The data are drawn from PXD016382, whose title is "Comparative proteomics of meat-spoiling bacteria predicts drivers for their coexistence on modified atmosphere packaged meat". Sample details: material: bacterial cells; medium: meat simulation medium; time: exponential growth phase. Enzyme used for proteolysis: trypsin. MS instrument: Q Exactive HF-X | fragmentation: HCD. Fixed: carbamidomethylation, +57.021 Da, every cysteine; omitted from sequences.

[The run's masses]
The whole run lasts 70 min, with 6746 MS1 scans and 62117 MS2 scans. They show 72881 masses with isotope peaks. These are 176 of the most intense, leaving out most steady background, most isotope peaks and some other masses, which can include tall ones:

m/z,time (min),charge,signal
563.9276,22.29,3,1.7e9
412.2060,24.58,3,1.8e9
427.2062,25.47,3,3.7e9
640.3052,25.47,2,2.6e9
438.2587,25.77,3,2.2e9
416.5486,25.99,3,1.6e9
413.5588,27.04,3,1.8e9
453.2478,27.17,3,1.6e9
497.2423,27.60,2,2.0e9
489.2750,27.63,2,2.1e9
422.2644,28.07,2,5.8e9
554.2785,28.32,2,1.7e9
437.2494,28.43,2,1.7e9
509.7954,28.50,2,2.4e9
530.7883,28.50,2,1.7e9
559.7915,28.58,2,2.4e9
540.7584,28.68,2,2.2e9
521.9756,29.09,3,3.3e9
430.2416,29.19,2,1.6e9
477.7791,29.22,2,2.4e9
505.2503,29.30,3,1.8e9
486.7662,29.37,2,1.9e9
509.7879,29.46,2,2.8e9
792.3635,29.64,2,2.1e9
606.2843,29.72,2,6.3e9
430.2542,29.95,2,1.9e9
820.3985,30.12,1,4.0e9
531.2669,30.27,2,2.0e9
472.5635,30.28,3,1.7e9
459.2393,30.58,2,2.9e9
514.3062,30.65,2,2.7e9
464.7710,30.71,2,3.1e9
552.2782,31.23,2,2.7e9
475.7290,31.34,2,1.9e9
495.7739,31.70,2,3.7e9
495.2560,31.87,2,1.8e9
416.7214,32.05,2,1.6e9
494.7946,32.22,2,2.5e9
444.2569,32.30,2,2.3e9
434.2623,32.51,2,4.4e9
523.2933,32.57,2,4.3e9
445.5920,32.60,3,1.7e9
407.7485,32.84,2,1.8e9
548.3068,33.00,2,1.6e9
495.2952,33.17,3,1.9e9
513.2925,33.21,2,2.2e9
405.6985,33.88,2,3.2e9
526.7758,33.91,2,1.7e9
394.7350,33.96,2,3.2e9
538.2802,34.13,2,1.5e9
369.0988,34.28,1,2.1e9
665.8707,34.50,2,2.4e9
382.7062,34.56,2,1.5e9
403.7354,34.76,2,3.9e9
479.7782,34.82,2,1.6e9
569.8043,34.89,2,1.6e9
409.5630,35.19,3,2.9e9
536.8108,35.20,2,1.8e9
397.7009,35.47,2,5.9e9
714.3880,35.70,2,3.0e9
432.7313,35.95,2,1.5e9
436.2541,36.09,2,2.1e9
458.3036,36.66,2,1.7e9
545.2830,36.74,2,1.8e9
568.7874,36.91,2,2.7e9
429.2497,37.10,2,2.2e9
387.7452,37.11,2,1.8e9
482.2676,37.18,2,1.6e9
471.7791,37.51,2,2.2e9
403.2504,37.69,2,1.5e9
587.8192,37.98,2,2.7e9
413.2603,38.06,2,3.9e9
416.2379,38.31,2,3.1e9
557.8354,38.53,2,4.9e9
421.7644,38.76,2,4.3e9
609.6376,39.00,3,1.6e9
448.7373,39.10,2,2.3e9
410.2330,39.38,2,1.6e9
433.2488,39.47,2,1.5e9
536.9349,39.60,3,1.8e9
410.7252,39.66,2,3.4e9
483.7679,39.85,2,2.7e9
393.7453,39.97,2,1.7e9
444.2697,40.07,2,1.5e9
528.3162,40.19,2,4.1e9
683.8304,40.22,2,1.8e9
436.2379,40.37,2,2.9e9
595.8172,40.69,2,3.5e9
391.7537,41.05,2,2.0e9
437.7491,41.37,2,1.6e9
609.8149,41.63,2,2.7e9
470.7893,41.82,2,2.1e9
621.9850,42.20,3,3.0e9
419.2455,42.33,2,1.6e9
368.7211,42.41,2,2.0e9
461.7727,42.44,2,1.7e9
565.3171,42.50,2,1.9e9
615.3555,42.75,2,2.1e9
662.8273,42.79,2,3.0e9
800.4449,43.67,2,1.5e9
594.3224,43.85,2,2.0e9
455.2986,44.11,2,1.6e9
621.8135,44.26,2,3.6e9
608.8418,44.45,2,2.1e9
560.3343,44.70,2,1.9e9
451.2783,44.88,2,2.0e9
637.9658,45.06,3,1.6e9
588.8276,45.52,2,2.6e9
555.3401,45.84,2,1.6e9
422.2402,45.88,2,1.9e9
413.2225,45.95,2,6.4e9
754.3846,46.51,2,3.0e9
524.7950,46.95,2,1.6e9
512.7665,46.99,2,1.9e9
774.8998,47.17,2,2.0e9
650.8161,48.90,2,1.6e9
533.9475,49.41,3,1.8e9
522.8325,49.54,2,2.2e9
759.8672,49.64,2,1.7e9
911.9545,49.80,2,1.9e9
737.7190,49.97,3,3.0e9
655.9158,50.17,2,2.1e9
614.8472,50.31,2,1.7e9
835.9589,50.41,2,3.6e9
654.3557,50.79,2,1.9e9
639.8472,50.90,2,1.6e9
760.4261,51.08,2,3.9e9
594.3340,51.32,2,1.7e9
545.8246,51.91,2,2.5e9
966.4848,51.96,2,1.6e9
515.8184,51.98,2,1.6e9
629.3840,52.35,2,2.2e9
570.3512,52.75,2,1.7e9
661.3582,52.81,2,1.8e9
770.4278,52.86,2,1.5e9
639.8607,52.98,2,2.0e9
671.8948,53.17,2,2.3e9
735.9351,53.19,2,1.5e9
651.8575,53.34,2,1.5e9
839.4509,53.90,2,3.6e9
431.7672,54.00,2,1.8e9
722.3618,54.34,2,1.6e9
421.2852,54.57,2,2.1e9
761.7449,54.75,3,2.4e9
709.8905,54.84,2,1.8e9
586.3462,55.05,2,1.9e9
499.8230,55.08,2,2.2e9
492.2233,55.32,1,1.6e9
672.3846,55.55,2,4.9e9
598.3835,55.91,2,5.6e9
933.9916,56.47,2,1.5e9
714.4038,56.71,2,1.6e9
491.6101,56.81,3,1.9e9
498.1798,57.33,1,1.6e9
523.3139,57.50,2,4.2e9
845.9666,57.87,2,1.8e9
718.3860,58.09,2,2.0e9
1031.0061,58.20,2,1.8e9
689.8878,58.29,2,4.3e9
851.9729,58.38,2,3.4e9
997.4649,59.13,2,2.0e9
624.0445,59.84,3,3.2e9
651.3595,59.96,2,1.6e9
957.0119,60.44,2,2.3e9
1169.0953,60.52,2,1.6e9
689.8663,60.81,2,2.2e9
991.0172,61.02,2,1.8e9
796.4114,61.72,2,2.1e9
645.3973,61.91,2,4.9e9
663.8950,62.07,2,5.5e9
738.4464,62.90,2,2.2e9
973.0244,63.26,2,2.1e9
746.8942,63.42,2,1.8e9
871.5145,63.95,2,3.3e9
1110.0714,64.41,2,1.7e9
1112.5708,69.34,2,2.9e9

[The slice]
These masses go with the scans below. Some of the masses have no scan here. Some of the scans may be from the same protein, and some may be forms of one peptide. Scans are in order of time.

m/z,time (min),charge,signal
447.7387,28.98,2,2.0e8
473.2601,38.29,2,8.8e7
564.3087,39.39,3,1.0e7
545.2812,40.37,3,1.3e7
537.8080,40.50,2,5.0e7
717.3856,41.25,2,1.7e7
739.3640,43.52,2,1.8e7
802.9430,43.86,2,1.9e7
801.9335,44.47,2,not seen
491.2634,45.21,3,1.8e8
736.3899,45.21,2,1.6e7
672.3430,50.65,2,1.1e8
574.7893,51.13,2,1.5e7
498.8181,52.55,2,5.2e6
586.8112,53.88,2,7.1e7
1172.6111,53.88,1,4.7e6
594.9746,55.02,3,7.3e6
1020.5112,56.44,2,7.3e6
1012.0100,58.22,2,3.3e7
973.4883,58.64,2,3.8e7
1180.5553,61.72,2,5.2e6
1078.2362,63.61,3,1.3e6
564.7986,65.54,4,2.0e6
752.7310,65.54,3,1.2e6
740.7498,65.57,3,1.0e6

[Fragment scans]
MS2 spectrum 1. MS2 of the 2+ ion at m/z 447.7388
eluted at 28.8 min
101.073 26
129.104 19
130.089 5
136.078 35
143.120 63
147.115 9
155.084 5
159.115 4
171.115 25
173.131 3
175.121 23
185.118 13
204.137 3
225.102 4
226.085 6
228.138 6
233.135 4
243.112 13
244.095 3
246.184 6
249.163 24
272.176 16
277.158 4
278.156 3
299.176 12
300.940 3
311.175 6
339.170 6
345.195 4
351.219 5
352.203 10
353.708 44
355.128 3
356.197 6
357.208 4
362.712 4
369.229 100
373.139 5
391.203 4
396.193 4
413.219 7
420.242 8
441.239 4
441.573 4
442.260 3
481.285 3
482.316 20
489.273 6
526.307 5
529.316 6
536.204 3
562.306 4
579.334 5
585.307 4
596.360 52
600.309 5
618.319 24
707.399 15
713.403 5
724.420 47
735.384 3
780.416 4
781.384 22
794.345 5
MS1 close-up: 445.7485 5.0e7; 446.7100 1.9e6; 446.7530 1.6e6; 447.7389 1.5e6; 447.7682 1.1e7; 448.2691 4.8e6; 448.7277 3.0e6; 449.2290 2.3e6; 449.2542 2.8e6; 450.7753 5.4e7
First choice: LYENEVK - leaning
Assignments:
ion	m/z
y1-H2O	129.104
y1-NH3	130.089
Imm-Y	136.078
y1	147.115
y2	246.184
a2	249.163
b2	277.158
y4	489.273
y5-H2O	600.309
y5	618.319
y6	781.384
Probably co-isolated: AVQNLPPR, 2+, precursor 447.77. Ions: b2 171.115, y1 175.121, y2 272.176, b3 299.176, y3 369.229, b4 413.219, y4 482.316, b5 526.307, y5 596.360, y6 724.420

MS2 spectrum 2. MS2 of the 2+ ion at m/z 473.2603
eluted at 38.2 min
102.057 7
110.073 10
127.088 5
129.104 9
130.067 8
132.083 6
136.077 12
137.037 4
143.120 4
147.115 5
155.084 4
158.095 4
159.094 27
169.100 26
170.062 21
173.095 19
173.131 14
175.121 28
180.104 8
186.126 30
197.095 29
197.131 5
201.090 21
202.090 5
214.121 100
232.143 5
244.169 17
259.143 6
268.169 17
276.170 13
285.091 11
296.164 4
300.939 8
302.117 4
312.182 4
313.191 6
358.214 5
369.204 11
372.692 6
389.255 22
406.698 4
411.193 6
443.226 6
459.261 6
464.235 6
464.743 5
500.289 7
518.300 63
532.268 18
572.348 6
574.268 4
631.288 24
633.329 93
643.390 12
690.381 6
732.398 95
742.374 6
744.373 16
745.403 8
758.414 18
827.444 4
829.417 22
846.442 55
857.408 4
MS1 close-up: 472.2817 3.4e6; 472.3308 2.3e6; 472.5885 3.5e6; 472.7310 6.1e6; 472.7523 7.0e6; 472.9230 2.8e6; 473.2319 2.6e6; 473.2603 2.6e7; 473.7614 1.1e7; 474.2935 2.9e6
First choice: VNVDELTR - confident
Assignments:
ion	m/z
Imm-E	102.057
y1-NH3	158.095
y1	175.121
a2	186.126
b2-NH3	197.095
b2	214.121
y2-NH3	259.143
y2	276.170
b3-NH3	296.164
b3	313.191
y3	389.255
b4-NH3	411.193
prec-NH3++	464.743
y4-H2O	500.289
y4	518.300
y5	633.329
y6	732.398
y7-NH3	829.417
y7	846.442
Probably co-isolated: WDALTNPK, 2+, precursor 472.75. Ions: y1 147.115, y2 244.169, b2 302.117, y3 358.214, y4 459.261, y5 572.348, y6 643.390, y7 758.414

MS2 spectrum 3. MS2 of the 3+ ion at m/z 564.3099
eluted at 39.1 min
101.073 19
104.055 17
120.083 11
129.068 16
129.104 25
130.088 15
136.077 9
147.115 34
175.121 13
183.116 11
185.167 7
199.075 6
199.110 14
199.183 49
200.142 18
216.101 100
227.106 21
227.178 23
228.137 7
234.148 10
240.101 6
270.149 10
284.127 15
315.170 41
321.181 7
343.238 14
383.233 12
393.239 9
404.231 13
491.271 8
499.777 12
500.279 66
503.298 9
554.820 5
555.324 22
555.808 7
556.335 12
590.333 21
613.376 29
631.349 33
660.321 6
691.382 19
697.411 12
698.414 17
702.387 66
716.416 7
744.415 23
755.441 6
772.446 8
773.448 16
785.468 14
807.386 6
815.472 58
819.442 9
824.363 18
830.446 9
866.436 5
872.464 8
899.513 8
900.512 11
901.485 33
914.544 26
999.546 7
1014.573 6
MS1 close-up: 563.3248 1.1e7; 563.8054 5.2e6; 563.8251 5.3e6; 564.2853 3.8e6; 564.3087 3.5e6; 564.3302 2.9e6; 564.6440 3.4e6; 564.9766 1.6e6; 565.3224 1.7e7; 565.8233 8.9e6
First choice: TRLEIMQQTSVTQR - confident
Assignments:
ion	m/z
Imm-Q	101.073
Imm-M	104.055
y1	175.121
y3	404.231
y4	503.298
y5	590.333
b5	613.376
y6	691.382
b6	744.415
y7	819.442

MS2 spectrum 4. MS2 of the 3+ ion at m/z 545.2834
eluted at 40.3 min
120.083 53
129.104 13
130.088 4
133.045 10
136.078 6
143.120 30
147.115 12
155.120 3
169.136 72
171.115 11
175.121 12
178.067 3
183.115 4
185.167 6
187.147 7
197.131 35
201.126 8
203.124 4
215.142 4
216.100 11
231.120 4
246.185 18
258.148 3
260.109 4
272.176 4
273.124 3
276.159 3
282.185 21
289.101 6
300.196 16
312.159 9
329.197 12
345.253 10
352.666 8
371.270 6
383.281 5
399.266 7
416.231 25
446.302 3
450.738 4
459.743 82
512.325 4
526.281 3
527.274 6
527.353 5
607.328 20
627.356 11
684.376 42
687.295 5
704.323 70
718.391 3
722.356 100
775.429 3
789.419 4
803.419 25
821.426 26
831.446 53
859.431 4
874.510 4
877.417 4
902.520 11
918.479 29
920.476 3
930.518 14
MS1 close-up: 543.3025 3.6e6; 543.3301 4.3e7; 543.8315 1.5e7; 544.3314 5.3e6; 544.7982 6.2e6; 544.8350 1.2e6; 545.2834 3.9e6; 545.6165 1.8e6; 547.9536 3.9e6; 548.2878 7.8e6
First choice: RLIEDGFVCQSGPR - confident
Assignments:
ion	m/z
Imm-F	120.083
Imm-C(cam)	133.045
y1	175.121
y2	272.176
QSG internal	273.124
y3	329.197
y6++	352.666
b3	383.281
y4	416.231
b4	512.325
y5-H2O	526.281
b5	627.356
b6	684.376
y6-NH3	687.295
y6	704.323
b7	831.446
a8	902.520
b8	930.518

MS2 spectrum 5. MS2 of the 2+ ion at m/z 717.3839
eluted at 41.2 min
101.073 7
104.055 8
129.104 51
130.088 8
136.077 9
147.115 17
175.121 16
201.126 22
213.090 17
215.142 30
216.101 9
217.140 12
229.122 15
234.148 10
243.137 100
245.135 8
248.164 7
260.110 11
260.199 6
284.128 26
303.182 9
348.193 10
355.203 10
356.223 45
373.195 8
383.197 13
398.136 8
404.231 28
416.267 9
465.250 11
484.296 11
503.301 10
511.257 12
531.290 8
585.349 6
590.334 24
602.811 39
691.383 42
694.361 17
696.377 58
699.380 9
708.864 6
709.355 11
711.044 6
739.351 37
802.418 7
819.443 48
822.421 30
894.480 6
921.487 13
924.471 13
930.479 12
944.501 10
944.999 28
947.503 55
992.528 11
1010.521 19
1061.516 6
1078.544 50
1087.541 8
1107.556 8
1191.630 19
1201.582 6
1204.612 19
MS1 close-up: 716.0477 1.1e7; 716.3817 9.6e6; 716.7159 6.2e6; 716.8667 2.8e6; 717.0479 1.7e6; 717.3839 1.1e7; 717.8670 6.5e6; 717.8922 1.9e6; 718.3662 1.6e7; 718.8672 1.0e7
Compared with scan 3, this peptide measures about 257.15 Da lighter. Shared peaks include scan 3's y1, y3, y4, y5, y6 and y7. Shifted by that mass: that scan's b5 to 356.223 (b3 here).
First choice: LEIMQQTSVTQR - confident
Assignments:
ion	m/z
Imm-Q	101.073
Imm-M	104.055
y1	175.121
VT internal	201.126
a2	215.142
IM-CO internal	217.140
b2	243.137
IM internal	245.135
MQ internal	260.110
y2	303.182
b3	356.223
IMQ internal	373.195
y3	404.231
y8-H2O++	465.250
y4	503.301
y5	590.334
y6	691.383
prec-NH3++	708.864
y7-NH3	802.418
y7	819.443
y8-NH3	930.479
y8	947.503
y9-NH3	1061.516
y9	1078.544
y10	1191.630
Probably co-isolated: RDVLPDPMYNSK, 2+, precursor 717.87. Ions: y1 147.115, y2 234.148, y3 348.193, b4 484.296, y4 511.257, b6 696.377, y6 739.351, b8 924.471, b9 1087.541, b10 1201.582

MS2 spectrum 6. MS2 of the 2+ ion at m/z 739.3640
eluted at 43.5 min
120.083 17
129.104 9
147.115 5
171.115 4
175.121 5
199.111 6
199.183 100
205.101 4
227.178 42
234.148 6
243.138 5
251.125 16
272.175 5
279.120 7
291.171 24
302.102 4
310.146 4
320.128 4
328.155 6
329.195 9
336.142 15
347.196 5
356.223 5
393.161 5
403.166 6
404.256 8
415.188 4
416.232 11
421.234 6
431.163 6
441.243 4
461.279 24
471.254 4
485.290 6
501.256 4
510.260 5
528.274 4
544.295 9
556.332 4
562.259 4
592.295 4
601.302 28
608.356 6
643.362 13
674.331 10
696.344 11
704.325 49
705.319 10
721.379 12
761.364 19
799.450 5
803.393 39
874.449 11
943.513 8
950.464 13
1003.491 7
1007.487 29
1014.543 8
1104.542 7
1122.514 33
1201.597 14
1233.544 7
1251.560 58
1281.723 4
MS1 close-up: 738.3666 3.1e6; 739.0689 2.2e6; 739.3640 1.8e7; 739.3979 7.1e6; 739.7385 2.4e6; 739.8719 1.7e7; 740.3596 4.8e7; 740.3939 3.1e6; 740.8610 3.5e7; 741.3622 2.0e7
Against scan 4, the neutral mass is about 156.11 Da lighter. The peaks in common include that scan's y1, y2, y3, y4 and y6. Moved by the same mass: scan 4's b6 to 528.274 (b5 here).
First choice: LIEDGFVCQSGPR - fairly confident
Assignments:
ion	m/z
Imm-F	120.083
y1	175.121
a2	199.183
b2	227.178
IE internal	243.138
y2	272.175
EDG internal	302.102
DGF internal	320.128
y3	329.195
b3	356.223
IEDG internal	415.188
y4	416.232
b4	471.254
b5-H2O	510.260
b5	528.274
y5	544.295
y6	704.325
y7	803.393
y8	950.464
y9	1007.487
y10	1122.514
y11-H2O	1233.544
y11	1251.560
Probably co-isolated: FGGGNILM[Oxidation]KPAVAGSGVSAGGPVR, 3+, precursor 739.07. Ions: b2 205.101, y5 485.290, y6 556.332, y7 643.362, y9 799.450, y11 943.513, y12 1014.543

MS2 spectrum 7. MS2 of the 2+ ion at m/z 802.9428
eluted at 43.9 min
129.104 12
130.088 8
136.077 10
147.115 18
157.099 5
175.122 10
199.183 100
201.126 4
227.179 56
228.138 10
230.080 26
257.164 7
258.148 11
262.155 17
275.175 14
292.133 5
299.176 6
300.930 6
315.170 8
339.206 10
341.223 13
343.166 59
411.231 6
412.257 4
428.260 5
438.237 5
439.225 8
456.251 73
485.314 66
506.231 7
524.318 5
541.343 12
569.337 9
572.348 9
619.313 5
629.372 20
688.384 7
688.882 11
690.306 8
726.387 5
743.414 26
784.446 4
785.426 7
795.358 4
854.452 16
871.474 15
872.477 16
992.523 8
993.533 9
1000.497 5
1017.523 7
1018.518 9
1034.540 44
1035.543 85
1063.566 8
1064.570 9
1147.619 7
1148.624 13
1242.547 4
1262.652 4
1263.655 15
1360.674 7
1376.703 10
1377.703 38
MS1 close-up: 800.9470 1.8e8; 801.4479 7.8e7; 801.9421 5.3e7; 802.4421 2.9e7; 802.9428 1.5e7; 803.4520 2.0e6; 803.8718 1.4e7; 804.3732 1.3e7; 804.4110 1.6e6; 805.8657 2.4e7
First choice: IINDIYQNGSPLQK at M+2 - confident
Assignments:
ion	m/z
y1-H2O	129.104
y1-NH3	130.088
Imm-Y	136.077
y1	147.115
a2	199.183
b2	227.179
IN internal	228.138
ND internal	230.080
y2-H2O	257.164
y2-NH3	258.148
y2	275.175
YQ internal	292.133
PLQ internal	339.206
b3	341.223
IND internal	343.166
b4-H2O	438.237
b4-NH3	439.225
b4	456.251
y4	485.314
NDIY internal	506.231
a5	541.343
b5	569.337
y5	572.348
y6	629.372
y7-NH3	726.387
y7	743.414
y8-NH3	854.452
y8	871.474
y8 M+1	872.477
y9	1034.540
y9 M+1	1035.543
y10	1147.619
y10 M+1	1148.624
y11	1262.652
y11 M+1	1263.655
y12	1376.703
y12 M+1	1377.703

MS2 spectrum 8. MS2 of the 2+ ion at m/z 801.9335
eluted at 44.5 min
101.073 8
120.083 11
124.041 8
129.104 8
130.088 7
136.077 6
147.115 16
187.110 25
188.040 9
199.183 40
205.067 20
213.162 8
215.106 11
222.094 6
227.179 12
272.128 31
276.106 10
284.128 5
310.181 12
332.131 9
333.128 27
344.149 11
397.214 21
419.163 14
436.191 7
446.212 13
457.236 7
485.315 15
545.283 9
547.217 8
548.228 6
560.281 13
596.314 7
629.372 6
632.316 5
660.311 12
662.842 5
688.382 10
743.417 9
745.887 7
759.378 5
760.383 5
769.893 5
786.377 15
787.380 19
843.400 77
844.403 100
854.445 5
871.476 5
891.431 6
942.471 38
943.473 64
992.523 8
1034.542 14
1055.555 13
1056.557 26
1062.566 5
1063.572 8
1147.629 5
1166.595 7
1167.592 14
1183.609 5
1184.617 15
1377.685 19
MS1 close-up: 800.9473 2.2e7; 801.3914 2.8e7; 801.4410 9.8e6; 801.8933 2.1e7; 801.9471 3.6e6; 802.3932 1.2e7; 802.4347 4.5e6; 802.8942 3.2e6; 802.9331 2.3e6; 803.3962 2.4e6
First choice: IINDIYQNGSPLQK - fairly confident
Assignments:
ion	m/z
Imm-Q	101.073
y1-H2O	129.104
y1-NH3	130.088
Imm-Y	136.077
y1	147.115
a2	199.183
b2	227.179
y4	485.315
y6	629.372
y7	743.417
y8-NH3	854.445
y8	871.476
y9	1034.542
y10	1147.629

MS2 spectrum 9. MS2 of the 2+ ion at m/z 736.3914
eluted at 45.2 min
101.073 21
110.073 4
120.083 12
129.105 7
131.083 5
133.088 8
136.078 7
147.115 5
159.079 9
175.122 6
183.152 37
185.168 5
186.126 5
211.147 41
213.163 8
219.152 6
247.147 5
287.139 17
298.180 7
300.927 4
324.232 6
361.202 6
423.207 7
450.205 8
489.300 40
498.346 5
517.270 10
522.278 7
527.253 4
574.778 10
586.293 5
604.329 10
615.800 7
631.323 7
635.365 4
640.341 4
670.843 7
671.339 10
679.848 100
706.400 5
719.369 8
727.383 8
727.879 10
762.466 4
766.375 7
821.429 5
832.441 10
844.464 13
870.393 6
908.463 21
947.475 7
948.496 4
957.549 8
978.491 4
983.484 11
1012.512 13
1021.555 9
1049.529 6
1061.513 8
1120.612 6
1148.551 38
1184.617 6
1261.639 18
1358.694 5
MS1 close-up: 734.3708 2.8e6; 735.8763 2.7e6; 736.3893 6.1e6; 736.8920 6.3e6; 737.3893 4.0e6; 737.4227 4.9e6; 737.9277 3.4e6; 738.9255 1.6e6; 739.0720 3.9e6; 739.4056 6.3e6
First choice: IPISNDLDDWRK - confident
Assignments:
ion	m/z
y1-H2O	129.105
y1	147.115
a2	183.152
b2	211.147
PIS internal	298.180
b3	324.232
y3	489.300
PISND internal	527.253
y9++	574.778
y4	604.329
y10++	631.323
b6	640.341
y11-H2O++	670.843
y11-NH3++	671.339
y11++	679.848
prec-H2O++	727.383
prec-NH3++	727.879
y6	832.441
y7	947.475
b9	983.484
y8	1061.513
y9	1148.551
y10	1261.639
y11	1358.694

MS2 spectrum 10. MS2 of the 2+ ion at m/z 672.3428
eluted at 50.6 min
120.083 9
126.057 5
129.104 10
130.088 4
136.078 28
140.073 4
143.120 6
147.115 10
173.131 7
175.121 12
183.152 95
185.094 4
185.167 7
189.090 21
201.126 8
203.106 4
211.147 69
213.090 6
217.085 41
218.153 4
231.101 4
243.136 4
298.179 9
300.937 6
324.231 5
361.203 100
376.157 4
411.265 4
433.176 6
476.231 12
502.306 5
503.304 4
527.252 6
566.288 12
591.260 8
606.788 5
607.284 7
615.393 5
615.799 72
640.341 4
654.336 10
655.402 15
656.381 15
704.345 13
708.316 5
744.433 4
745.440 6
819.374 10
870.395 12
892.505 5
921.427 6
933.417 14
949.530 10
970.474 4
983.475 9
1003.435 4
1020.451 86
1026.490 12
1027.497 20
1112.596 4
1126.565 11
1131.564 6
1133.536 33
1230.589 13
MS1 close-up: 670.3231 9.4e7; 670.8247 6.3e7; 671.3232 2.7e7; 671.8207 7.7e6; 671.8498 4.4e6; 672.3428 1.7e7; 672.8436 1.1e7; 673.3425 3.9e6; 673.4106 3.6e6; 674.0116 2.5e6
Against scan 9, this peptide measures about 128.10 Da lighter. Recurring here: scan 9's b2, b3, b6 and b9. Shifted by that mass: scan 9's y3 to 361.203 (y2 here), y4 to 476.231 (y3 here), y6 to 704.345 (y5 here), y7 to 819.374 (y6 here), y8 to 933.417 (y7 here).
First choice: IPISNDLDDWR - confident
Assignments:
ion	m/z
IS-CO internal	173.131
y1	175.121
a2	183.152
IS internal	201.126
b2	211.147
PIS internal	298.179
b3	324.231
y2	361.203
b4	411.265
y3	476.231
PISND internal	527.252
y4	591.260
y10-H2O++	606.788
y10-NH3++	607.284
y10++	615.799
b6	640.341
y5	704.345
y6	819.374
y7	933.417
b9	983.475
y8	1020.451
y9	1133.536
y10	1230.589

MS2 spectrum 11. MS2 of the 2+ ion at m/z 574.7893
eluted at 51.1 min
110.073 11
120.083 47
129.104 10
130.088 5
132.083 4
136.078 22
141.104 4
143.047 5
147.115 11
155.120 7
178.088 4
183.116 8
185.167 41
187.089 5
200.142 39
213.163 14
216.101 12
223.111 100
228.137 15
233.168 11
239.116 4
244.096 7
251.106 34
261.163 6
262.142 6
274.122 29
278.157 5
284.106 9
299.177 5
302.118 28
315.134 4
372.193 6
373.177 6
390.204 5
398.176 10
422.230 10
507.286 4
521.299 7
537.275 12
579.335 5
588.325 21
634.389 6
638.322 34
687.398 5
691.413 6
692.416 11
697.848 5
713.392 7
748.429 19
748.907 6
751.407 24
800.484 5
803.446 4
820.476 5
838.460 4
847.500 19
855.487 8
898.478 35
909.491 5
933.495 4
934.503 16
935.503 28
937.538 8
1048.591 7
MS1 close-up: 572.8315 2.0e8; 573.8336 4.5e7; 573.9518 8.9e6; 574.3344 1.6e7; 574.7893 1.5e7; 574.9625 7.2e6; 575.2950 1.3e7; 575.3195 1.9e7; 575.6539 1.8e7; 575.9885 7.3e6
First choice: SYFLTFQDK - fairly confident
Assignments:
ion	m/z
Imm-F	120.083
y1-H2O	129.104
y1-NH3	130.088
Imm-Y	136.078
y1	147.115
QD-CO internal	216.101
a2	223.111
FL-CO internal	233.168
QD internal	244.096
b2	251.106
FL internal	261.163
y2	262.142
y3-H2O	372.193
y3-NH3	373.177
y3	390.204
b3	398.176
y4	537.275
y5	638.322
y6	751.407
y7	898.478
Probably co-isolated: NIAPYEVHLVPVNMK, 3+, precursor 575.32. Ions: b2 228.137, y2 278.157, b3 299.177, y5 588.325, y6 687.398, y7 800.484, y8 937.538

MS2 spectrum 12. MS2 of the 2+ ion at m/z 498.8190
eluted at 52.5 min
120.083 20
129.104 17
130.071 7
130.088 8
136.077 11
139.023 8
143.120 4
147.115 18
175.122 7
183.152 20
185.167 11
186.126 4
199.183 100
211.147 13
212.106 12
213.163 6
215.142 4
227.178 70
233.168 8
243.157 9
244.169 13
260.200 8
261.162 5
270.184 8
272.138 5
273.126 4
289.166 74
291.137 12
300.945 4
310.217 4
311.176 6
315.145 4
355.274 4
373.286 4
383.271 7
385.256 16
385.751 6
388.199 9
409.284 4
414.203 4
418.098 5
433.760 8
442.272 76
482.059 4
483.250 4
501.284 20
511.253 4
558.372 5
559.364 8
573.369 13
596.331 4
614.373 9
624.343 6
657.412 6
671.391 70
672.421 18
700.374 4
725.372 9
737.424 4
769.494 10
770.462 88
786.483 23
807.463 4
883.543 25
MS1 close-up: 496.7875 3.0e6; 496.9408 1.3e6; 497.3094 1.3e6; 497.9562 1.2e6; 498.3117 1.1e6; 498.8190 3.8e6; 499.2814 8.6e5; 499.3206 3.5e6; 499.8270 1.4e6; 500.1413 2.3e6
First choice: LPNVAEIIK - fairly confident
Assignments:
ion	m/z
y1-H2O	129.104
y1-NH3	130.088
y1	147.115
a2	183.152
b2	211.147
y4-NH3++	243.157
y2	260.200
PNV internal	311.176
y3-H2O	355.274
y3	373.286
NVAE internal	414.203
y8-NH3++	433.760
y8++	442.272
y5	573.369
b6	624.343
b7	737.424
y7	786.483
y8	883.543

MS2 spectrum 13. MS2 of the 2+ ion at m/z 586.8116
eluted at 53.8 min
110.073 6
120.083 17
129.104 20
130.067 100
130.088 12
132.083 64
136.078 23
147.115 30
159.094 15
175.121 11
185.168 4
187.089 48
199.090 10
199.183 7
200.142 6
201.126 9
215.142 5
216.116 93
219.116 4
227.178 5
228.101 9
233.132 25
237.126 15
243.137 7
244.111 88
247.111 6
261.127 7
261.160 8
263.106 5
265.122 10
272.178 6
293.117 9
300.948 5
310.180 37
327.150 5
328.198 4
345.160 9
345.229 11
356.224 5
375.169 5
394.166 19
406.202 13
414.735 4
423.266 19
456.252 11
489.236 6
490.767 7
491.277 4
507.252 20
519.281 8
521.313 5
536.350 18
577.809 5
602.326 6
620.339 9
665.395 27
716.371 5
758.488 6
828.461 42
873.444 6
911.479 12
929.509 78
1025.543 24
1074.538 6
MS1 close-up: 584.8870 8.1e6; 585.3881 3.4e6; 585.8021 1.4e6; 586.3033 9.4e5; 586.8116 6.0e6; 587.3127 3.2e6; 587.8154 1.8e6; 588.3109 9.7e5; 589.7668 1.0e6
First choice: GWTYELLYK - confident
Assignments:
ion	m/z
y1-H2O	129.104
y1-NH3	130.088
Imm-Y	136.078
y1	147.115
Imm-W	159.094
LL-CO internal	199.183
EL-CO internal	215.142
a2	216.116
LL internal	227.178
TY-CO internal	237.126
EL internal	243.137
b2	244.111
TY-H2O internal	247.111
TY internal	265.122
YE internal	293.117
y2	310.180
b3-H2O	327.150
b3	345.160
ELL internal	356.224
TYE internal	394.166
YEL internal	406.202
y6++	414.735
y3	423.266
y7-H2O++	456.252
TYEL internal	507.252
y4	536.350
prec-H2O++	577.809
y5	665.395
y6	828.461
y7	929.509

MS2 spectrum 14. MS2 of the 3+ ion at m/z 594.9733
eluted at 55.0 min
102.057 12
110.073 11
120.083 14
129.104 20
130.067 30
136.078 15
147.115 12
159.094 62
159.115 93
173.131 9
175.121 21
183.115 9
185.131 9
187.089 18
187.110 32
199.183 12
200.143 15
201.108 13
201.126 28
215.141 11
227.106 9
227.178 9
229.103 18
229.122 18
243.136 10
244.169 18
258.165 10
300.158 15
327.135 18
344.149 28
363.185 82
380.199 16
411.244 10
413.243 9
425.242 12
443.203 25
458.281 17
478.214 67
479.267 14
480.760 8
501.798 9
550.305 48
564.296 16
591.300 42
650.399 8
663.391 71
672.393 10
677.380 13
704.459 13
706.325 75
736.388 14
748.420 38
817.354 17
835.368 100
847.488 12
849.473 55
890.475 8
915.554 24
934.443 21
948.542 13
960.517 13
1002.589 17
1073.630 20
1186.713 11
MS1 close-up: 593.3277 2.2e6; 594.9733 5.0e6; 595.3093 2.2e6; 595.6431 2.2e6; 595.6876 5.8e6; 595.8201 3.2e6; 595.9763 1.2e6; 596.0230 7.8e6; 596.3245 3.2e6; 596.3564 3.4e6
First choice: IEHVAIWVEDIDGMR - confident
Assignments:
ion	m/z
Imm-E	102.057
Imm-H	110.073
Imm-W	159.094
y1	175.121
AI internal	185.131
VE-CO internal	201.126
a2	215.141
VE internal	229.122
b2	243.136
VED internal	344.149
y3	363.185
b3	380.199
b7++	425.242
y4	478.214
b4	479.267
b5	550.305
y5	591.300
b6	663.391
y6	706.325
y7-H2O	817.354
y7	835.368
b7	849.473
y8	934.443
b8	948.542

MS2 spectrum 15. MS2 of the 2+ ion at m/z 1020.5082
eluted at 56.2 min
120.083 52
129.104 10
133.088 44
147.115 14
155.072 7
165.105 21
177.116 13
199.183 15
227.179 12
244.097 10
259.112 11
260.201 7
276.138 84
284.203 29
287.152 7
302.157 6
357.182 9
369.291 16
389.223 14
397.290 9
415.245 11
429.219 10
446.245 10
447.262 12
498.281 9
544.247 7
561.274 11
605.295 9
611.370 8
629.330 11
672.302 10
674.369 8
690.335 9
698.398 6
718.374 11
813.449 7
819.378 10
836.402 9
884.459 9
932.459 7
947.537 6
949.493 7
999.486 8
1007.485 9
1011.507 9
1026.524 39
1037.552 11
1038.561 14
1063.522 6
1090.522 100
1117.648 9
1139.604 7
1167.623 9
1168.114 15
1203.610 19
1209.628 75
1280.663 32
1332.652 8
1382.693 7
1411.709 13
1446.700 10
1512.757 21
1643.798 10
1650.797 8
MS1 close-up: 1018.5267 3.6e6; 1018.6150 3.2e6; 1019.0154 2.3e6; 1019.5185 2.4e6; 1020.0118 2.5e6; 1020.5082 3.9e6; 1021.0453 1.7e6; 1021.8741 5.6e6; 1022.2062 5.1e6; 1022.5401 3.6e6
First choice: FQLGFNELPEEEQM[Oxidation]ALK at M+1 - confident
Assignments:
ion	m/z
Imm-F	120.083
y1-H2O	129.104
y1	147.115
b2-NH3	259.112
y2	260.201
b2	276.138
NEL internal	357.182
b3	389.223
b4-NH3	429.219
b4	446.245
b6-NH3	690.335
b7-NH3	819.378
b7	836.402
b8-NH3	932.459
b8	949.493
y9-CH4SO	1026.524
y9	1090.522
y10-CH4SO	1139.604
y10	1203.610
y11	1332.652
y12-CH4SO	1382.693
y12	1446.700
y14	1650.797

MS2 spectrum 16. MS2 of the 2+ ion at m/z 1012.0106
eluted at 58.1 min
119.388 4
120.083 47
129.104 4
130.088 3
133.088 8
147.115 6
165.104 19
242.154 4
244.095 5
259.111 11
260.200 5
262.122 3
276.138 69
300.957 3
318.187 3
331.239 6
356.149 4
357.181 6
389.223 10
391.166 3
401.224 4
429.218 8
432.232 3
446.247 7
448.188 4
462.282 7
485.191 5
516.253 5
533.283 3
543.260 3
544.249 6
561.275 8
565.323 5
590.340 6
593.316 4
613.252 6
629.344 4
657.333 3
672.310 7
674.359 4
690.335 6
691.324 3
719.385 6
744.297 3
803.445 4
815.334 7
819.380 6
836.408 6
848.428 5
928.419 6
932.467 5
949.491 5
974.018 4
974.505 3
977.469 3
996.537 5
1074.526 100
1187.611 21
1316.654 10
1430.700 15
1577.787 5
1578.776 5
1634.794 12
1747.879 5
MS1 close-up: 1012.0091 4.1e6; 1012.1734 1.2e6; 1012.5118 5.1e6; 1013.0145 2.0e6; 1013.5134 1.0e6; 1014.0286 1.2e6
First choice: FQLGFNELPEEEQMALK - confident
Assignments:
ion	m/z
Imm-F	120.083
y1-H2O	129.104
y1-NH3	130.088
y1	147.115
QL internal	242.154
NE internal	244.095
b2-NH3	259.111
y2	260.200
FN internal	262.122
b2	276.138
LGF internal	318.187
y3	331.239
PEE internal	356.149
NEL internal	357.181
b3	389.223
FNE internal	391.166
b4-NH3	429.218
LGFN internal	432.232
b4	446.247
GFNE internal	448.188
y4	462.282
PEEE internal	485.191
a5	565.323
y5	590.340
b5	593.316
PEEEQ internal	613.252
b6-NH3	690.335
y6	719.385
PEEEQM internal	744.297
b7-NH3	819.380
b7	836.408
y7	848.428
b8-NH3	932.467
b8	949.491
y8	977.469
y9	1074.526
y10	1187.611
y11	1316.654
y12	1430.700
y14	1634.794
y15	1747.879

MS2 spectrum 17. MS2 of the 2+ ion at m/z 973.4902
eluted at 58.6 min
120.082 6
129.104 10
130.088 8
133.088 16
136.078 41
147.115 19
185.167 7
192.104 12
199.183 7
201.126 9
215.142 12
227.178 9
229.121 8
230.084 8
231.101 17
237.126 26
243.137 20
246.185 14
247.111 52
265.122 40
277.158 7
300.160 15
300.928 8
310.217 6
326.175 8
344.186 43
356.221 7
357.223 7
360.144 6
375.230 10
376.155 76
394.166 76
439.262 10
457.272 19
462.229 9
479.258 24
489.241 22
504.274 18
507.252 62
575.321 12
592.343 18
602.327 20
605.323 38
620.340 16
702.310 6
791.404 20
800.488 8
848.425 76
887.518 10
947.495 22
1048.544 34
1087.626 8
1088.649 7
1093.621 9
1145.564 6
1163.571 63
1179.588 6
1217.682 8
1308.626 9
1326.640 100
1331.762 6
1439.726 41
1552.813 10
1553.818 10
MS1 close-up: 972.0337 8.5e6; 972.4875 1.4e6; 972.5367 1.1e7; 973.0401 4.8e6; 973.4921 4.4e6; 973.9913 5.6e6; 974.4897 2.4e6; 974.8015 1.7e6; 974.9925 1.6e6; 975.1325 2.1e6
First choice: YTELLYDTVGWTEEVK - confident
Assignments:
ion	m/z
y1-H2O	129.104
y1-NH3	130.088
Imm-Y	136.078
y1	147.115
LL-CO internal	199.183
TV internal	201.126
EL-CO internal	215.142
LL internal	227.178
EV internal	229.121
TE internal	231.101
a2	237.126
EL internal	243.137
y2	246.185
b2-H2O	247.111
b2	265.122
LY internal	277.158
TEL-H2O internal	326.175
TEL internal	344.186
ELL internal	356.221
TEE internal	360.144
y3	375.230
b3-H2O	376.155
b3	394.166
TELL internal	457.272
a4	479.258
b4-H2O	489.241
y4	504.274
b4	507.252
a5	592.343
b5-H2O	602.327
y5	605.323
b5	620.340
y6	791.404
y7	848.425
y8	947.495
y9	1048.544
y10-H2O	1145.564
y10	1163.571
y11-H2O	1308.626
y11	1326.640
y12	1439.726
y13	1552.813
y13 M+1	1553.818

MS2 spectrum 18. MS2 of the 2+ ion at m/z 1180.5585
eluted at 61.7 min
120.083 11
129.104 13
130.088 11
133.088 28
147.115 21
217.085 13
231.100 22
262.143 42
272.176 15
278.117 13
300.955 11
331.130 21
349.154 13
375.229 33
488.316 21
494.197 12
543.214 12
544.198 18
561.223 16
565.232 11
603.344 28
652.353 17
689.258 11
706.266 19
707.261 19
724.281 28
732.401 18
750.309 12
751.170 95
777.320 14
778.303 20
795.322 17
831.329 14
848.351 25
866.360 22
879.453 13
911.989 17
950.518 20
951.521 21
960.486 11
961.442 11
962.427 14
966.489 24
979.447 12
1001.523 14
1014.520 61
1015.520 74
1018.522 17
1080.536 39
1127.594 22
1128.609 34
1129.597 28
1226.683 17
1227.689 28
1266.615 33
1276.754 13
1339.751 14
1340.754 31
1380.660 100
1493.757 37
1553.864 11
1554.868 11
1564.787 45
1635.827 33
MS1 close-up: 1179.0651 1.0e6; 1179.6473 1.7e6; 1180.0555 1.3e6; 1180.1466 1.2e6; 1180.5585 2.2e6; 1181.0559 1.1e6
First choice: TESENYAAINWNSFEDIIDK at M+1 - confident
Assignments:
ion	m/z
Imm-F	120.083
y1-H2O	129.104
y1-NH3	130.088
y1	147.115
ES internal	217.085
b2	231.100
y2	262.143
NY internal	278.117
SEN internal	331.130
NYA internal	349.154
y3	375.229
y4	488.316
SENY internal	494.197
b5-H2O	543.214
b5-NH3	544.198
b5	561.223
y5	603.344
b6-NH3	707.261
b6	724.281
b7-H2O	777.320
b7-NH3	778.303
b7	795.322
b8-H2O	848.351
b8	866.360
y7	879.453
b9-H2O	961.442
b9-NH3	962.427
y8	966.489
b9	979.447
y9	1080.536
y10	1266.615
y11	1380.660
y12	1493.757
y13	1564.787
y14	1635.827

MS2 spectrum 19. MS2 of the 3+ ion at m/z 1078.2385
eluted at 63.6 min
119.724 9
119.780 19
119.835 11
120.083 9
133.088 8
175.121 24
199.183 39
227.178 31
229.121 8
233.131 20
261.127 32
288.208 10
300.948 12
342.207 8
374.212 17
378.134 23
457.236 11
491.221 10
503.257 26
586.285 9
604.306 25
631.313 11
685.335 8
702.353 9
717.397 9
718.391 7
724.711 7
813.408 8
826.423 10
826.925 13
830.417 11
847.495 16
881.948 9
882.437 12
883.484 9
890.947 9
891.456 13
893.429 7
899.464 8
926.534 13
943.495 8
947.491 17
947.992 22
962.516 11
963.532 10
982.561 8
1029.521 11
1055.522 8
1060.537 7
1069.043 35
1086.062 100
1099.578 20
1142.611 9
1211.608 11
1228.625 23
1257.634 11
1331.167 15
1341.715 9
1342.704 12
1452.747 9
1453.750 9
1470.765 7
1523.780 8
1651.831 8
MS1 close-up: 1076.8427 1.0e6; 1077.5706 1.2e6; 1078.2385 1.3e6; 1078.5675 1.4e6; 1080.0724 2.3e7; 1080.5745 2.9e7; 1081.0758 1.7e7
First choice: no peptide assigned

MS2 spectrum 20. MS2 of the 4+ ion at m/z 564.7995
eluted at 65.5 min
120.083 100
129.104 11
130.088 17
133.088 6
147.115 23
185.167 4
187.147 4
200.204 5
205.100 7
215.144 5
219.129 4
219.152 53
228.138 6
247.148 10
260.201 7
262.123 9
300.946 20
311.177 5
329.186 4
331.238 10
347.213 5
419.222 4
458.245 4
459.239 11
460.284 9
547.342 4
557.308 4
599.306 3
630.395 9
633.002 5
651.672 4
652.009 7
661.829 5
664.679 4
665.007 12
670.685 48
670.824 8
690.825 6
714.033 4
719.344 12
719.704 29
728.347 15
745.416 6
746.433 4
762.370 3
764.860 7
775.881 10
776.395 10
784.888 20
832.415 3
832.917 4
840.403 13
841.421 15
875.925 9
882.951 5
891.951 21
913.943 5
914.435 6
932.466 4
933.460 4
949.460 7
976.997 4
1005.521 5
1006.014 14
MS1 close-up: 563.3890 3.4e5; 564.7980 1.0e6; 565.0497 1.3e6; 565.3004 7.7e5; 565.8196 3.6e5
First choice: VFGGLTLLDTLQSQDGIEALK with a calcium ion in place of two protons (+37.947 Da) (unlocalised) - fairly confident
Assignments:
ion	m/z
Imm-F	120.083
y1-H2O	129.104
y1-NH3	130.088
y1	147.115
LT-CO internal	187.147
FG internal	205.100
LT internal	215.144
a2	219.152
GGL internal	228.138
b2	247.148
y2	260.201
FGG internal	262.123
LQS-H2O internal	311.177
LQS internal	329.186
y3	331.238
y4	460.284
b6-H2O	557.308
y6	630.395
y13-H2O++	719.344
y13++	728.347
y7	745.416
y14-H2O++	775.881
y14++	784.888
y15-H2O++	832.415
y15-NH3++	832.917
y15++	841.421
y16-H2O++	882.951
y16++	891.951
y18++	976.997
y19++	1005.521

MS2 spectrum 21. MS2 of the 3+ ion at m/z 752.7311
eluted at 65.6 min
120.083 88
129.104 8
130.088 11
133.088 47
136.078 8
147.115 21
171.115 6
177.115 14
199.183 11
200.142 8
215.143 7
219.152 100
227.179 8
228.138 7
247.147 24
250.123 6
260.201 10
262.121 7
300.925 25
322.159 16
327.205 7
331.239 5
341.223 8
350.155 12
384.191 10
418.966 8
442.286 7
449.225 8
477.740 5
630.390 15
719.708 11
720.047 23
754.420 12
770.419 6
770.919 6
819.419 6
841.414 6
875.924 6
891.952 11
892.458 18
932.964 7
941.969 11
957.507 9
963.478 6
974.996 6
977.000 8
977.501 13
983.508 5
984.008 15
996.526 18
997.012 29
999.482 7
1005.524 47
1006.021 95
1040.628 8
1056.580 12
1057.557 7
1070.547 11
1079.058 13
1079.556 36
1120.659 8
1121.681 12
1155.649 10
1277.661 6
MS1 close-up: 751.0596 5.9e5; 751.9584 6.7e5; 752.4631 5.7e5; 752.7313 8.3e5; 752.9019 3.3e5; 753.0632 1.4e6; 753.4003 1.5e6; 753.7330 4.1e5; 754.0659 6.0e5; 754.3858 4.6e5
First choice: VFGGLTLLDTLQSQDGIEALK with a calcium ion in place of two protons (+37.947 Da) (unlocalised) - tentative
Assignments:
ion	m/z
Imm-F	120.083
y1-H2O	129.104
y1-NH3	130.088
y1	147.115
a2	219.152
GGL internal	228.138
b2	247.147
y2	260.201
FGG internal	262.121
y3	331.239
y6	630.390
y20+++	719.708
y20+++ M+1	720.047
y16++	891.952
y16++ M+1	892.458
y18++	977.000
y18++ M+1	977.501
y19-H2O++	996.526
y19-NH3++	997.012
y19++	1005.524
y19++ M+1	1006.021
y10-H2O	1070.547
y20++	1079.058

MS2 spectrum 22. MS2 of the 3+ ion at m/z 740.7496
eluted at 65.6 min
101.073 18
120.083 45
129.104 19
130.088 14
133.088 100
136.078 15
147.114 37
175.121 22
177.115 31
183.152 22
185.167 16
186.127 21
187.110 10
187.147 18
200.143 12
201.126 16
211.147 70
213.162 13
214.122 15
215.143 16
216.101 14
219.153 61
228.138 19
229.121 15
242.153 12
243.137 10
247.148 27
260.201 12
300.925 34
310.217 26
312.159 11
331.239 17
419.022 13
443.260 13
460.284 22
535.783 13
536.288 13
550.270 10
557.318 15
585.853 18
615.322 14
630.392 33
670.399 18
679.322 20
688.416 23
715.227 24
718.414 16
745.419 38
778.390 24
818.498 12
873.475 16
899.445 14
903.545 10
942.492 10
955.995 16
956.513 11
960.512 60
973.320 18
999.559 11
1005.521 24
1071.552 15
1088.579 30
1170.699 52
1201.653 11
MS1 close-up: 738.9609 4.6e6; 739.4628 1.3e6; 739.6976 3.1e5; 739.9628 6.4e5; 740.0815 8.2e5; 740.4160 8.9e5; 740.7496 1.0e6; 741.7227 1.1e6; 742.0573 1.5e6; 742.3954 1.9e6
First choice: VFGGLTLLDTLQSQDGIEALK at M+2 - confident
Assignments:
ion	m/z
Imm-Q	101.073
Imm-F	120.083
y1-H2O	129.104
y1-NH3	130.088
y1	147.114
a2	219.153
GGL internal	228.138
b2	247.148
y2	260.201
y3	331.239
y4-NH3	443.260
y4	460.284
y10-H2O++	535.783
y10-H2O++ M+1	536.288
b6-H2O	557.318
y6	630.392
b7-H2O	670.399
b7	688.416
y7	745.419
y8	873.475
y9-H2O	942.492
y9	960.512
b10-H2O	999.559
y10-NH3	1071.552
y10	1088.579
y11	1201.653

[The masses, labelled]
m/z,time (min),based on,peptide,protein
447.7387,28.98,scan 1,LYENEVK (uncertain),"nrdF, if the peptide is right"
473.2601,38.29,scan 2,VNVDELTR,Glyoxalase/bleomycin resistance/extradiol dioxygenase family protein (A0A2R8A3W9)
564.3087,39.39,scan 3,TRLEIMQQTSVTQR,Glyoxalase/bleomycin resistance/extradiol dioxygenase family protein (A0A2R8A3W9)
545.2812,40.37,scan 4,RLIEDGFVCQSGPR,Glyoxalase/bleomycin resistance/extradiol dioxygenase family protein (A0A2R8A3W9)
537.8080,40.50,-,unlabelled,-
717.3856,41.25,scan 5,LEIMQQTSVTQR,Glyoxalase/bleomycin resistance/extradiol dioxygenase family protein (A0A2R8A3W9)
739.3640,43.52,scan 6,LIEDGFVCQSGPR,Glyoxalase/bleomycin resistance/extradiol dioxygenase family protein (A0A2R8A3W9)
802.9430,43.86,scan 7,IINDIYQNGSPLQK at M+2,nrdF
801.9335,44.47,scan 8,IINDIYQNGSPLQK,nrdF
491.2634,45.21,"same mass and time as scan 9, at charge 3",IPISNDLDDWRK,nrdF
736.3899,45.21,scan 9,IPISNDLDDWRK,nrdF
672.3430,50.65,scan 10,IPISNDLDDWR,nrdF
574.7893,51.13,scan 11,SYFLTFQDK,Glyoxalase/bleomycin resistance/extradiol dioxygenase family protein (A0A2R8A3W9)
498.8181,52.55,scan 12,LPNVAEIIK,nrdF
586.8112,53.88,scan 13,GWTYELLYK,nrdF
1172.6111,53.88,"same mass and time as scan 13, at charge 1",GWTYELLYK,nrdF
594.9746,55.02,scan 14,IEHVAIWVEDIDGMR,Glyoxalase/bleomycin resistance/extradiol dioxygenase family protein (A0A2R8A3W9)
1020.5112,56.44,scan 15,FQLGFNELPEEEQM[Oxidation]ALK at M+1,nrdF
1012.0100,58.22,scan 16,FQLGFNELPEEEQMALK,nrdF
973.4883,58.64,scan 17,YTELLYDTVGWTEEVK,nrdF
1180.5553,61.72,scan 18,TESENYAAINWNSFEDIIDK at M+1,nrdF
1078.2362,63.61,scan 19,unlabelled,-
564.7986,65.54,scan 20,"VFGGLTLLDTLQSQDGIEALK, carrying a calcium ion in place of two protons (+37.947 Da) at an undetermined site",nrdF
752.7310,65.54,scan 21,VFGGLTLLDTLQSQDGIEALK + a calcium ion in place of two protons (+37.947 Da) (site open) (only a guess),"nrdF, if the peptide is right"
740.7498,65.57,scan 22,VFGGLTLLDTLQSQDGIEALK at M+2,nrdF

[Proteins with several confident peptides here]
- Scans 2, 3, 4, 5, 6, 11 and 14: 7 peptides of Glyoxalase/bleomycin resistance/extradiol dioxygenase family protein (CKN69_04960, A0A2R8A3W9). These scans cover residues 3-17, 41-63 and 82-103 of its 126 residues.
- Scans 7, 8, 9, 10, 12, 13, 15, 16, 17, 18, 20 and 22: 9 peptides of Ribonucleoside-diphosphate reductase subunit beta (nrdF, A0A2R7ZUB4). These scans cover residues 2-21, 37-48, 60-80, 138-151, 179-187, 204-229 and 237-252 of its 319 residues. Scans 1 and 21 may belong here too.